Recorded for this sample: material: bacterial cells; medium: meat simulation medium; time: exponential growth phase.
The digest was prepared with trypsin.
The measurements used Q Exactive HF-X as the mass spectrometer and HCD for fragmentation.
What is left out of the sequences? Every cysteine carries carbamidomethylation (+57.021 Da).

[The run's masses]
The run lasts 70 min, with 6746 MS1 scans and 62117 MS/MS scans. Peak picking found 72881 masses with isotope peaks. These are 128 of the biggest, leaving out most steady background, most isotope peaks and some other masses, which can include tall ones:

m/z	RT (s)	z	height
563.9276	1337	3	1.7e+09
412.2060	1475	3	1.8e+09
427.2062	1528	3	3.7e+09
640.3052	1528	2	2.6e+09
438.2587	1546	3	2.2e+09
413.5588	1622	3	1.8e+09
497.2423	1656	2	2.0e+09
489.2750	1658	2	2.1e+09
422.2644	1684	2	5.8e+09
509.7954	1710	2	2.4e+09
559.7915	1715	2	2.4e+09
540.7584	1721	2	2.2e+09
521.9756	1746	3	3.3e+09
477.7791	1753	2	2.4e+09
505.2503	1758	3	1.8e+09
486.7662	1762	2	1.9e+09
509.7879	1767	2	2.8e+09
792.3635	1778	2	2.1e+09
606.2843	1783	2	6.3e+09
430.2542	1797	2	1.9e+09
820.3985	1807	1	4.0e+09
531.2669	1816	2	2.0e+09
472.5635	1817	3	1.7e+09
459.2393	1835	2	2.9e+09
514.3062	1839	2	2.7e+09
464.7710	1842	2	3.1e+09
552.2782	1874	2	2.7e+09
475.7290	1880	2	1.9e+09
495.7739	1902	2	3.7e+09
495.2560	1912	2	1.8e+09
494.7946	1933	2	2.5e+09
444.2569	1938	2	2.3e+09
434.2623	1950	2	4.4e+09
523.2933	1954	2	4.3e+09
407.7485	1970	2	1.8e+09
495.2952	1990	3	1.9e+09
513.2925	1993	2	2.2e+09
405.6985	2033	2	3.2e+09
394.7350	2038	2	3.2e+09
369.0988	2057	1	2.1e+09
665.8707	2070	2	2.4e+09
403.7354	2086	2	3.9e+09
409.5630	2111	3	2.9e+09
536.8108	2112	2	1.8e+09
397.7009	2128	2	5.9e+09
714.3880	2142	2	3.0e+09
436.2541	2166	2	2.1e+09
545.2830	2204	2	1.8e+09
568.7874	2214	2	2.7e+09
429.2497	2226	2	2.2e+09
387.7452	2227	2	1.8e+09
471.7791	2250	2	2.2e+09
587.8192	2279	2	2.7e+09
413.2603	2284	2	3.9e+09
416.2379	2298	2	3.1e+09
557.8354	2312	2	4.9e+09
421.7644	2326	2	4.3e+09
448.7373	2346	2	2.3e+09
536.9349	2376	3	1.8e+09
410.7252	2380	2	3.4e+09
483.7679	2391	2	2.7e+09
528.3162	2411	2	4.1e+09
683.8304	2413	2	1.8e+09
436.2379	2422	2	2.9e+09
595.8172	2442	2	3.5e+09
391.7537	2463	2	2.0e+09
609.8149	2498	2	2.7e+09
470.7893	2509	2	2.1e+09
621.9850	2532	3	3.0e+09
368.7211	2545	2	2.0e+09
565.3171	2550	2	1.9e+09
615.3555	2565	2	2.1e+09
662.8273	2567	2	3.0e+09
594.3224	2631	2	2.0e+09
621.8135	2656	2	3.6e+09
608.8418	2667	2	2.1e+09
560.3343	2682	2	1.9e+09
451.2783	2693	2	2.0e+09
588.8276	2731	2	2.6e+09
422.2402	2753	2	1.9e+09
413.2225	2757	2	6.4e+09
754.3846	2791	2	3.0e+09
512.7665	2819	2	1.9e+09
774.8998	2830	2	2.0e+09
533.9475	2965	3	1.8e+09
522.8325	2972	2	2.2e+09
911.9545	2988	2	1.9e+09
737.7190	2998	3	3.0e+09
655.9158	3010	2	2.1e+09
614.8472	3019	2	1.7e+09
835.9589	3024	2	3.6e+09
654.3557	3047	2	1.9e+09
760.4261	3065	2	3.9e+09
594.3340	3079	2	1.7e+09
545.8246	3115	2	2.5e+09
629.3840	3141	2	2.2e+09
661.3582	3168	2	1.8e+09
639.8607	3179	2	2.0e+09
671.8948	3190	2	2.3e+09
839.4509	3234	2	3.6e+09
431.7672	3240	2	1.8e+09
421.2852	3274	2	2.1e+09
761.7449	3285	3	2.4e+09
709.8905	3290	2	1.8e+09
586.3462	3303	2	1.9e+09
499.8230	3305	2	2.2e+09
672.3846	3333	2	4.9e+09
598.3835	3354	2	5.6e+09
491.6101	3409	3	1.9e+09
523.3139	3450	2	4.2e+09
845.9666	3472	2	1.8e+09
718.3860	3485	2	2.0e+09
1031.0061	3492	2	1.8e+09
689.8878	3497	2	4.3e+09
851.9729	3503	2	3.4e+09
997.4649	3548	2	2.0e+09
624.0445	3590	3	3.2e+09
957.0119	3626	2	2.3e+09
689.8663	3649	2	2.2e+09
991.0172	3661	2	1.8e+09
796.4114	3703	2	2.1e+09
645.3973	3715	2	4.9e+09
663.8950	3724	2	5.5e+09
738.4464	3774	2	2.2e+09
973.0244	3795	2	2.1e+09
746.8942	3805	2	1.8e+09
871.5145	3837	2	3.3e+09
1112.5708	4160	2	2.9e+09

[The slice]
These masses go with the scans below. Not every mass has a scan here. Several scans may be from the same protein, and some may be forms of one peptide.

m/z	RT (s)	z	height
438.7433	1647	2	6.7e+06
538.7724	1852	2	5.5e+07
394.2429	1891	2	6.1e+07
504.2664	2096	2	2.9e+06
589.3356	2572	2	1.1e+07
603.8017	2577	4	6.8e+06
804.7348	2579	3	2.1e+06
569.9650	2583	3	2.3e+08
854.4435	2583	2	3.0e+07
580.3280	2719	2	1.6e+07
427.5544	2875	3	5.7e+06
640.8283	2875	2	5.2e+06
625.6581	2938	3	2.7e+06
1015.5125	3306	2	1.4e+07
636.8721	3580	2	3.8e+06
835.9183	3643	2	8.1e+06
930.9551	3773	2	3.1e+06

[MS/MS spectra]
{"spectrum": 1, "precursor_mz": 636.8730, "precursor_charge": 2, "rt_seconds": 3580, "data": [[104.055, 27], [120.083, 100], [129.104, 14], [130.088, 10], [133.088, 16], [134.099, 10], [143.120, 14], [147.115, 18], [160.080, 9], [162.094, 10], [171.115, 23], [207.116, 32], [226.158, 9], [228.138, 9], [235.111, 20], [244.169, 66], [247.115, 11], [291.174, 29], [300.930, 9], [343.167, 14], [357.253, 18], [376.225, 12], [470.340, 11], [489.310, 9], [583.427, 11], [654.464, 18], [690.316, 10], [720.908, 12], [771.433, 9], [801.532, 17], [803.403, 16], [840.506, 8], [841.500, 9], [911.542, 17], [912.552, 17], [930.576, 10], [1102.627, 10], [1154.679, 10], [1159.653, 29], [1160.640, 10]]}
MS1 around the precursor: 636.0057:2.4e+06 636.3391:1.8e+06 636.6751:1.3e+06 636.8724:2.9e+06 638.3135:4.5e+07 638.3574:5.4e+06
Candidate peptides:
  LGGDEFAILLPK [0.99]
Marked peaks: 120.083 imm. F; 129.104 y1-H2O; 130.088 y1-NH3; 143.120 a2; 147.115 y1; 171.115 b2; 226.158 y2-H2O; 228.138 b3; 244.169 y2; 343.167 b4; 357.253 y3; 470.340 y4; 583.427 y5; 654.464 y6; 690.316 b7; 801.532 y7; 803.403 b8; 930.576 y8; 1102.627 y10; 1159.653 y11
Probable second peptide in the scan: FSMTSAQEIATHILGTAK (3+, m/z 636.00): 235.111 b2; 376.225 y4; 489.310 y5; 840.506 y8; 911.542 y9

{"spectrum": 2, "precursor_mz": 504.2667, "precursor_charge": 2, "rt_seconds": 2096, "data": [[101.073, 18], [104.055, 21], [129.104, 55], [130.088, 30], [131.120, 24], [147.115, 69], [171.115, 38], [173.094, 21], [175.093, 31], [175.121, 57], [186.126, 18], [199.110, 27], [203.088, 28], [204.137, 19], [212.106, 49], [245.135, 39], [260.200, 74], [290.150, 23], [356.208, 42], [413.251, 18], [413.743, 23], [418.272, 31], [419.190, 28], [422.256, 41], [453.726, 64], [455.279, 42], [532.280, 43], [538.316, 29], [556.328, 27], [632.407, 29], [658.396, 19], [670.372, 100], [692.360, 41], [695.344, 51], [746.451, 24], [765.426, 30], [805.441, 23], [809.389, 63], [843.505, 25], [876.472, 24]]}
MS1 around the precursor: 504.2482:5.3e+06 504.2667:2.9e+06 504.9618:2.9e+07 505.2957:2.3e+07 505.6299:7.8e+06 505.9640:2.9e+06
Candidate peptides:
  MAITESEVK [0.99]
Marked peaks: 104.055 imm. M; 129.104 y1-H2O; 130.088 y1-NH3; 147.115 y1; 175.093 a2; 203.088 b2; 692.360 y6; 805.441 y7; 876.472 y8
Probable second peptide in the scan: RQAVTNPNTIASIK (3+, m/z 504.96): 260.200 y2; 356.208 b3; 418.272 y4; 455.279 b4; 556.328 b5; 632.407 y6; 670.372 b6; 746.451 y7; 843.505 y8

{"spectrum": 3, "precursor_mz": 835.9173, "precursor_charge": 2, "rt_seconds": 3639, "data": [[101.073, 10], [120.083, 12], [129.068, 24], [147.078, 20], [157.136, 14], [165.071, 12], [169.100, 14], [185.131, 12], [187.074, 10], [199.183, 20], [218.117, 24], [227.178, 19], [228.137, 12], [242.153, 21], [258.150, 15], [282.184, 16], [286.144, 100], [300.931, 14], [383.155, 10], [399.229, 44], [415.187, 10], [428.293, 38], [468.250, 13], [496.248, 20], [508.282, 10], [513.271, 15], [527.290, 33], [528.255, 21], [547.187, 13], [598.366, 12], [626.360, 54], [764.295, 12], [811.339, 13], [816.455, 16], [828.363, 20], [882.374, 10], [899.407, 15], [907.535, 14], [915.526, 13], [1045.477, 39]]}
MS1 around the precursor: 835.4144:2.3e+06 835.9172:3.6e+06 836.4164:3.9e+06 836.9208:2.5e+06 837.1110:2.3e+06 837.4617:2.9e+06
Candidate peptides:
  DGLIQVPAIMDNGEAGA [0.90]
Marked peaks: 101.073 imm. Q; 129.068 y2-H2O; 147.078 y2; 157.136 int(AI-CO); 169.100 int(PA); 185.131 int(AI); 187.074 int(GE); 199.183 int(LI-CO); 218.117 y3; 227.178 int(LI); 228.137 int(QV); 242.153 int(IQ); 258.150 a3; 282.184 int(PAI); 286.144 b3; 399.229 b4; 527.290 b5; 528.255 int(PAIMD); 598.366 a6; 626.360 b6; 764.295 y8; 907.535 b9; 1045.477 y11

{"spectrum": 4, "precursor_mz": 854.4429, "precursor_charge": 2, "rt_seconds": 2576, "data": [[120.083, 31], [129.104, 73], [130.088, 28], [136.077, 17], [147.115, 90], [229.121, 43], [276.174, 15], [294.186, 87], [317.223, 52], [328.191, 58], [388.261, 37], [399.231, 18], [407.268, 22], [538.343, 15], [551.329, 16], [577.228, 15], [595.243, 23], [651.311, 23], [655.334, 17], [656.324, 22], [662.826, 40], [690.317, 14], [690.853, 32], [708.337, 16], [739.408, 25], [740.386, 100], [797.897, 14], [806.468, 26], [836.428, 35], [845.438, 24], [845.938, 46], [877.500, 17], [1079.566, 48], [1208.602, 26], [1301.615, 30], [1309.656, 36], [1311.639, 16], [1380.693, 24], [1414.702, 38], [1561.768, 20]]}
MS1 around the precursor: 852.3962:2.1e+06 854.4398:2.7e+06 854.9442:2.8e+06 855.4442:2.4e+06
Candidate peptides:
  LDVATEGTDRNELFK [0.99]
Marked peaks: 120.083 imm. F; 129.104 y1-H2O; 130.088 y1-NH3; 147.115 y1; 229.121 b2; 276.174 y2-H2O; 294.186 y2; 328.191 b3; 399.231 b4; 407.268 y3; 651.311 b12++; 655.334 y11++; 690.853 y12++; 740.386 y13++; 797.897 y14++; 806.468 y6; 845.438 prec-H2O++; 845.938 prec-NH3++; 1079.566 y9; 1208.602 y10; 1301.615 b12; 1309.656 y11; 1380.693 y12; 1414.702 b13; 1561.768 b14

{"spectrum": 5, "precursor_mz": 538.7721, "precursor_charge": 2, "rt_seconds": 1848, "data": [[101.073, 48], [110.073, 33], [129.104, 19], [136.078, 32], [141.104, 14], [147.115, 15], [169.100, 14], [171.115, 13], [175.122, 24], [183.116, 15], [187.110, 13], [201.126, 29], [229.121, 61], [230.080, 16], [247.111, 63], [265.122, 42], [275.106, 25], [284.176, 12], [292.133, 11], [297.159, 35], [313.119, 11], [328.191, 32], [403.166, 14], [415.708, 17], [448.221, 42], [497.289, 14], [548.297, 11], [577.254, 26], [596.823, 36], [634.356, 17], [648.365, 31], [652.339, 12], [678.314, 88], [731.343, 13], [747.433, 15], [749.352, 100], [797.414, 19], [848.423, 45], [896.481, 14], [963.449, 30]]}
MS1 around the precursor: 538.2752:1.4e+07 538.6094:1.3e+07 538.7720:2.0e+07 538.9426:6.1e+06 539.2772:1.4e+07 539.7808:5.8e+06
Compared with scan 4, this peptide measures about 631.34 Da lighter. The peaks in common include that scan's b2 and b3. Moved by the same mass: scan 4's y6 to 175.122 (y1 here), y9 to 448.221 (y4 here), y11 to 678.314 (y6 here), y12 to 749.352 (y7 here).
Candidate peptides:
  LDVATEGTDR [0.99]
Marked peaks: 171.115 int(VA); 175.122 y1; 201.126 a2; 229.121 b2; 328.191 b3; 415.708 y8-H2O++; 448.221 y4; 678.314 y6; 731.343 y7-H2O; 749.352 y7; 848.423 y8; 963.449 y9

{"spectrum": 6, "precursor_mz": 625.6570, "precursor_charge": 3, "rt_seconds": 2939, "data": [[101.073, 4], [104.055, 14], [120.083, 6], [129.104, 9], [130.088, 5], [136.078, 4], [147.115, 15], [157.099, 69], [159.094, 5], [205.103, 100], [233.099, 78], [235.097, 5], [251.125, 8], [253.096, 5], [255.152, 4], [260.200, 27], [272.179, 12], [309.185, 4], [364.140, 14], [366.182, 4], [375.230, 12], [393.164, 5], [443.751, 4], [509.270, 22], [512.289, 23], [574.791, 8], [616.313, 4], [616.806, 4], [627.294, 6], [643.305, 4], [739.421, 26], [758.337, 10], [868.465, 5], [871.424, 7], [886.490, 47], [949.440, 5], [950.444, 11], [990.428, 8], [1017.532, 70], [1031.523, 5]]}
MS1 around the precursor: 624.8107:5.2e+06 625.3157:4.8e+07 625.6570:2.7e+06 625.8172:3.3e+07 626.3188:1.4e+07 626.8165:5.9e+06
Candidate peptides:
  MQTADVVVYN(+0.98)GLHLEGK [0.35]
  AEQEDCINIGNVKGISK [0.05]
  something else [0.60]
The fragments do not clearly separate these candidates.
Marked peaks (best match): 104.055 imm. M; 130.088 y1-NH3; 136.078 imm. Y; 147.115 y1; 868.465 y8; 1031.523 y9

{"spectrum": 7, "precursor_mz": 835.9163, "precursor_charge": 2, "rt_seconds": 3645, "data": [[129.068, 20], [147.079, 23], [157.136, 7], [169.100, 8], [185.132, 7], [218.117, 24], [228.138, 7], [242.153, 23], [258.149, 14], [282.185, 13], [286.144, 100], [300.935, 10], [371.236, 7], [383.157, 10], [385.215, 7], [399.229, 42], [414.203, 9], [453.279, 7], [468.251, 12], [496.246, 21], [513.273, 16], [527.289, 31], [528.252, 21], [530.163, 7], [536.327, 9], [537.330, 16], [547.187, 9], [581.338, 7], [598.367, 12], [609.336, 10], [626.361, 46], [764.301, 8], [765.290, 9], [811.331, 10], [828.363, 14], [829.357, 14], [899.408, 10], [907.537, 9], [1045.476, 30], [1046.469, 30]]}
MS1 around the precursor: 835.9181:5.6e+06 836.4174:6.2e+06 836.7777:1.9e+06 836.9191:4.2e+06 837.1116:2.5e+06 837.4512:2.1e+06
The same precursor as scan 3 and at about the same time. The peaks in common include scan 3's b4, b5, b6, b9, y2, y3, y8 and y11.
Candidate peptides:
  DGLIQVPAIMDNGEAGA [0.90]
Marked peaks: 129.068 y2-H2O; 147.079 y2; 157.136 int(AI-CO); 169.100 int(PA); 185.132 int(AI); 218.117 y3; 228.138 int(QV); 242.153 int(IQ); 258.149 a3; 282.185 int(PAI); 286.144 b3; 371.236 a4; 399.229 b4; 527.289 b5; 528.252 int(PAIMD); 598.367 a6; 609.336 b6-NH3; 626.361 b6; 764.301 y8; 907.537 b9; 1045.476 y11

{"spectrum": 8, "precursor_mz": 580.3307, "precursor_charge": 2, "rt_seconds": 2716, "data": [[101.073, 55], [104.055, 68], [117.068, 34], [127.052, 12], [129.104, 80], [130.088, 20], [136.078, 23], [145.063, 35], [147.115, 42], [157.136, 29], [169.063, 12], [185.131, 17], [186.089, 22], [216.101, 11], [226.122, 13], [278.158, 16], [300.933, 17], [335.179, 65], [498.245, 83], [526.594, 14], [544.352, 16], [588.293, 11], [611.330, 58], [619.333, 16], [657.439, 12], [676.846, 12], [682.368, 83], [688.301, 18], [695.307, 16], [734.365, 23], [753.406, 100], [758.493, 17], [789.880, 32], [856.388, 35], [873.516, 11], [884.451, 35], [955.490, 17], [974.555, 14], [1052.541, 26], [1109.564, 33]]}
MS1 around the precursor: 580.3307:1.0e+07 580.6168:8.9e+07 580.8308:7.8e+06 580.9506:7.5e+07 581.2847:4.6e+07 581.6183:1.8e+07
Candidate peptides:
  ANTDTIVNALK [0.90]
Marked peaks: 129.104 y1-H2O; 130.088 y1-NH3; 147.115 y1; 169.063 b2-NH3; 186.089 b2; 544.352 y5; 657.439 y6; 758.493 y7; 873.516 y8; 974.555 y9
Probable second peptide in the scan: GSQDDKGPAMAALYGMK (3+, m/z 580.62): 145.063 b2; 278.158 y2; 335.179 y3; 498.245 y4; 611.330 y5; 682.368 y6; 688.301 b7; 753.406 y7; 856.388 b9; 884.451 y8; 955.490 y9; 1052.541 y10; 1109.564 y11

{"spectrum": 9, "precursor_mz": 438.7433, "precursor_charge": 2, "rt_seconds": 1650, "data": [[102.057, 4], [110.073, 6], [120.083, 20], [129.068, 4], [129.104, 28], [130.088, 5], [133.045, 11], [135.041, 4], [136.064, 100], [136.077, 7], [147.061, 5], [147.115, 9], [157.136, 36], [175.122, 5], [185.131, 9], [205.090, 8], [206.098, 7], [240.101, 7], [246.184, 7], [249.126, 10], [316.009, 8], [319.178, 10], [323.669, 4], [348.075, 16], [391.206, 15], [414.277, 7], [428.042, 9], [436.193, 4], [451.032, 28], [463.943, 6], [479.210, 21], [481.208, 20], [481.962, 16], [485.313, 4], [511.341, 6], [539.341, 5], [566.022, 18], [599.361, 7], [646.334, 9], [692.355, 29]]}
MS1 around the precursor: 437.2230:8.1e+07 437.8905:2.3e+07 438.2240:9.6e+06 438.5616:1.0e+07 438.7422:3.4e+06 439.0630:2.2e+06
Candidate peptides:
  AITESEVK [0.90]
Marked peaks: 130.088 y1-NH3; 147.115 y1; 157.136 a2; 185.131 b2; 246.184 y2; 692.355 y6

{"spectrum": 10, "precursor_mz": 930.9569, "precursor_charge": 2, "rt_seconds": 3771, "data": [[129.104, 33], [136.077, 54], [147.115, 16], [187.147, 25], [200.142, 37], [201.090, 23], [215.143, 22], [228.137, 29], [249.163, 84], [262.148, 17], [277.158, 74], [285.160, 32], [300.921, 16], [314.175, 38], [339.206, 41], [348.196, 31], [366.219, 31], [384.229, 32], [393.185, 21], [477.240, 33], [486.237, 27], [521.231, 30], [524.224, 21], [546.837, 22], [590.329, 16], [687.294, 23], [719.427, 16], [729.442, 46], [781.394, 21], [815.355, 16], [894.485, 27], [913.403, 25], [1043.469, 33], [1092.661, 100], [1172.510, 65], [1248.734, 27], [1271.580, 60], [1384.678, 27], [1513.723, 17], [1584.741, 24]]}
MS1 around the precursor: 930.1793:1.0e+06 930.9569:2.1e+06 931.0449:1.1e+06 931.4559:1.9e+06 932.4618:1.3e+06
Candidate peptides:
  YLAELVELDQYMMDK [0.99]
Marked peaks: 129.104 y1-H2O; 136.077 imm. Y; 147.115 y1; 201.090 int(AE); 249.163 a2; 277.158 b2; 314.175 int(LAE); 348.196 b3; 393.185 y3; 477.240 b4; 524.224 y4; 590.329 b5; 687.294 y5; 815.355 y6; 1043.469 y8; 1172.510 y9; 1271.580 y10; 1384.678 y11; 1513.723 y12; 1584.741 y13

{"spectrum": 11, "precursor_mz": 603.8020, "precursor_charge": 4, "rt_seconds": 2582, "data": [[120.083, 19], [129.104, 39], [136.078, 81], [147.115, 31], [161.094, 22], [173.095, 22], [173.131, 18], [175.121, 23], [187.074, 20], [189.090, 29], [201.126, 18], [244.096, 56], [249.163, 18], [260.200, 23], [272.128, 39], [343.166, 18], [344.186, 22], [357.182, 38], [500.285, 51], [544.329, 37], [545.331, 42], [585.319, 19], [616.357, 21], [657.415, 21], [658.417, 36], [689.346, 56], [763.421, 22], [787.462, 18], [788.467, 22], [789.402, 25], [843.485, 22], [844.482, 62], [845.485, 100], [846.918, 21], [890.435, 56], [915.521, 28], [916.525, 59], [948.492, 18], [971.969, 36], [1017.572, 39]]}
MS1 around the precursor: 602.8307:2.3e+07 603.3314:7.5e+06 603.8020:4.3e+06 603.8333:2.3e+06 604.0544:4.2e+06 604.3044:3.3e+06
Candidate peptides:
  IGGELYSDSLGDEKHDTATYIK [0.90]
Marked peaks: 129.104 y1-H2O; 136.078 imm. Y; 147.115 y1; 244.096 int(GGE); 260.200 y2; 357.182 b4; 689.346 y12++; 789.402 y14++; 846.918 y15++; 890.435 y16++; 948.492 y8; 971.969 y17++

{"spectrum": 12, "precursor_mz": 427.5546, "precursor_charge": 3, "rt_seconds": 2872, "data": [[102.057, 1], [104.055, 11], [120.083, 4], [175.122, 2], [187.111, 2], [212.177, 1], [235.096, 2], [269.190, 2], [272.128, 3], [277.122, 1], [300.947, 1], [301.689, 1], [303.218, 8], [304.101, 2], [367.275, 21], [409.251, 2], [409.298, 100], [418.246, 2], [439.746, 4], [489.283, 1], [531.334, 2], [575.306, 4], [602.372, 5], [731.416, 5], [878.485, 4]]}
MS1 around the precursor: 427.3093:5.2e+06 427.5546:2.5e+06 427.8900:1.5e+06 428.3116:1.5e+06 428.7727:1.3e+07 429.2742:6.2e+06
Candidate peptides:
  MGDVFEALDKR [0.99]
Marked peaks: 102.057 imm. E; 104.055 imm. M; 120.083 imm. F; 175.122 y1; 272.128 int(GDV); 301.689 y5++; 303.218 y2; 304.101 b3; 418.246 y3; 439.746 y7++; 489.283 y8++; 531.334 y4; 575.306 y10++; 602.372 y5; 731.416 y6; 878.485 y7

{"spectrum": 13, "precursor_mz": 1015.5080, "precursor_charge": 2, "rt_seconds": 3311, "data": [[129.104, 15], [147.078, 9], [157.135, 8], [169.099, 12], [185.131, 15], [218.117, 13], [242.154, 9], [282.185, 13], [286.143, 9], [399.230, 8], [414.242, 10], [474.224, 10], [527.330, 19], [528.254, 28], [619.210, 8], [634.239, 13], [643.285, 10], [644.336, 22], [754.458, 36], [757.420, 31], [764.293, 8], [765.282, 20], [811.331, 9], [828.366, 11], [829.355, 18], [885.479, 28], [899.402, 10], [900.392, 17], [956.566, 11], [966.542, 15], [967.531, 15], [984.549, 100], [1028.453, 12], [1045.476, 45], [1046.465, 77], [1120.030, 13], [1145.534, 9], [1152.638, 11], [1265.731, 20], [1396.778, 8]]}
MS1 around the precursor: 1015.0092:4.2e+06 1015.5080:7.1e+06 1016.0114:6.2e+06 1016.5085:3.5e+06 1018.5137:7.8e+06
Candidate peptides:
  TEKDGLIQVPAIMDN(+0.98)GEAGA [0.95]
Marked peaks: 147.078 y2; 157.135 int(AI-CO); 169.099 int(PA); 185.131 int(AI); 218.117 y3; 242.154 int(IQ); 282.185 int(PAI); 286.143 int(DGL); 399.230 int(DGLI); 414.242 int(KDGL); 474.224 b4; 528.254 int(PAIMD); 634.239 y7; 643.285 int(PAIMDN(+0.98)); 644.336 b6; 757.420 b7; 765.282 y8; 885.479 b8; 966.542 b9-H2O; 967.531 b9-NH3; 984.549 b9; 1028.453 y11-H2O; 1046.465 y11; 1145.534 y12; 1152.638 b11; 1265.731 b12; 1396.778 b13

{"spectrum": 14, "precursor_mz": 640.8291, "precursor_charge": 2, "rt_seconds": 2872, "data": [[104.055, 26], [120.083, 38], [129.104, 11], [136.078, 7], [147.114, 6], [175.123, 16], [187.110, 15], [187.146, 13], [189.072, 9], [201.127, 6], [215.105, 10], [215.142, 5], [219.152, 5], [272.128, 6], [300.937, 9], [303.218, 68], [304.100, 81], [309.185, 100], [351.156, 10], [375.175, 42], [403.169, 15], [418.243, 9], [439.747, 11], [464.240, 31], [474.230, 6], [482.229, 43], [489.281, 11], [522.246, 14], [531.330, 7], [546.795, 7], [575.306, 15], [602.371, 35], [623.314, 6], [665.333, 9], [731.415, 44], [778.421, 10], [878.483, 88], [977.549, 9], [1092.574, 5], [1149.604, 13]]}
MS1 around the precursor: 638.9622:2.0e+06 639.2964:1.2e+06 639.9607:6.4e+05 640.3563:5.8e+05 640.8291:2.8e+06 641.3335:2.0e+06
The same neutral mass as scan 12, in a different charge state and at about the same time. Shared peaks include scan 12's y3, y4, y5, y6, y7, y7++, y8++ and y10++.
Candidate peptides:
  MGDVFEALDKR [0.99]
Marked peaks: 104.055 imm. M; 120.083 imm. F; 175.123 y1; 187.110 int(DV-CO); 189.072 b2; 215.105 int(DV); 272.128 int(GDV); 303.218 y2; 304.100 b3; 375.175 a4; 403.169 b4; 418.243 y3; 439.747 y7++; 489.281 y8++; 531.330 y4; 546.795 y9++; 575.306 y10++; 602.371 y5; 731.415 y6; 878.483 y7; 977.549 y8; 1092.574 y9; 1149.604 y10

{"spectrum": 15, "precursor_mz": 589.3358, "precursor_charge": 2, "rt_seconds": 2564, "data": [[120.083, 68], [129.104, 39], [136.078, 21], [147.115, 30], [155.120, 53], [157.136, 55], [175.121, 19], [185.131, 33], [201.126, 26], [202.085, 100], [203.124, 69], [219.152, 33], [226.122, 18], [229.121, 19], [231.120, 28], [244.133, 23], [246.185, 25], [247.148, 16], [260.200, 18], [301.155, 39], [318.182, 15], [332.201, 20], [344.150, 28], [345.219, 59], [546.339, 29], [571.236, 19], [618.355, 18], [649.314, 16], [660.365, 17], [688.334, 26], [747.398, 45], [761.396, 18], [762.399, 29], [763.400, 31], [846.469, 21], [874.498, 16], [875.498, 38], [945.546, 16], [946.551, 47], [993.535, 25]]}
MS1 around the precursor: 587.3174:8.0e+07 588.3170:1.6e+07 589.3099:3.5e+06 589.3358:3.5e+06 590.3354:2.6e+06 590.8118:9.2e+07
Candidate peptides:
  AIFVESSVPTK [0.99]
Marked peaks: 120.083 imm. F; 129.104 y1-H2O; 147.115 y1; 157.136 a2; 185.131 b2; 332.201 b3; 345.219 y3; 618.355 y6; 747.398 y7; 846.469 y8; 993.535 y9

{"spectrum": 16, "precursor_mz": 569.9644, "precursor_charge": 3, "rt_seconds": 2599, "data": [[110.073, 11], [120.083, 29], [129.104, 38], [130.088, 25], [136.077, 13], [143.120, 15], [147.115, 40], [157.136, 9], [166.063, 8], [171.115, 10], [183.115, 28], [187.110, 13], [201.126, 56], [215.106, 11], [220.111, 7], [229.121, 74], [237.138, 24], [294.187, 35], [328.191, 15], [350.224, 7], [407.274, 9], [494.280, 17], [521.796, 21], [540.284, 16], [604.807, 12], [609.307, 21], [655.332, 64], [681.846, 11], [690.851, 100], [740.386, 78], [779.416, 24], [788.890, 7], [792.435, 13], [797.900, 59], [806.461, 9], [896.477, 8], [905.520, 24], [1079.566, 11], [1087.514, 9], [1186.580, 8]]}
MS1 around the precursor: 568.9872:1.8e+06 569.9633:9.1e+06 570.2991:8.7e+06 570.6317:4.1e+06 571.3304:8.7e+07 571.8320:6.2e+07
The same neutral mass as scan 4, in a different charge state and at about the same time. Recurring here: that scan's y2, y3, y6, y9, y11++, y12++, y13++ and y14++.
Candidate peptides:
  LDVATEGTDRNELFK [0.99]
Marked peaks: 120.083 imm. F; 129.104 y1-H2O; 130.088 y1-NH3; 143.120 int(VA-CO); 147.115 y1; 171.115 int(VA); 187.110 int(DV-CO); 201.126 a2; 215.106 int(DV); 229.121 b2; 294.187 y2; 328.191 b3; 407.274 y3; 540.284 y9++; 604.807 y10++; 655.332 y11++; 681.846 y12-H2O++; 690.851 y12++; 740.386 y13++; 788.890 y14-H2O++; 797.900 y14++; 806.461 y6; 1079.566 y9

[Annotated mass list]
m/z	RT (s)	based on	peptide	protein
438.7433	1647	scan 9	AITESEVK	gatC
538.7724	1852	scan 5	LDVATEGTDR	gatC
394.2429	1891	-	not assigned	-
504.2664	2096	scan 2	MAITESEVK	gatC
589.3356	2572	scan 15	AIFVESSVPTK	Manganese transporter (A0A7Z8G3J0)
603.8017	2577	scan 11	IGGELYSDSLGDEKHDTATYIK	Manganese transporter (A0A7Z8G3J0)
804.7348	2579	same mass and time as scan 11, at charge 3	IGGELYSDSLGDEKHDTATYIK	Manganese transporter (A0A7Z8G3J0)
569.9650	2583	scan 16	LDVATEGTDRNELFK	gatC
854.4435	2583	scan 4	LDVATEGTDRNELFK	gatC
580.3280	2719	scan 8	ANTDTIVNALK	Manganese transporter (A0A7Z8G3J0)
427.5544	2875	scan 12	MGDVFEALDKR	Manganese transporter (A0A7Z8G3J0)
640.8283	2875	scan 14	MGDVFEALDKR	Manganese transporter (A0A7Z8G3J0)
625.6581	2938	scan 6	MQTADVVVYN(+0.98)GLHLEGK (only a guess)	Manganese transporter (A0A7Z8G3J0), if the peptide is right
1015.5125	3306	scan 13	TEKDGLIQVPAIMDN(+0.98)GEAGA	gatC
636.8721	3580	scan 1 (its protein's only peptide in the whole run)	LGGDEFAILLPK	GGDEF domain-containing protein (A0A7Z8CZT0) (rests on one peptide)
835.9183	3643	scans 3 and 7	DGLIQVPAIMDNGEAGA	gatC
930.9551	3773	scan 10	YLAELVELDQYMMDK	Manganese transporter (A0A7Z8G3J0)

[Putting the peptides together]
- Scans 2, 3, 4, 5, 7, 9, 13 and 16: 6 peptides of Aspartyl/glutamyl-tRNA(Asn/Gln) amidotransferase subunit C (gatC, A0A2R7ZYR5). These scans cover residues 1-9, 64-78 and 82-101 of its 101 residues.
- Scans 8, 10, 11, 12, 14 and 15: 5 peptides of Manganese transporter (CKN69_12370, A0A7Z8G3J0). These scans cover residues 95-105, 171-185, 245-255, 273-294 and 298-308 of its 308 residues. Scan 6 may belong here too.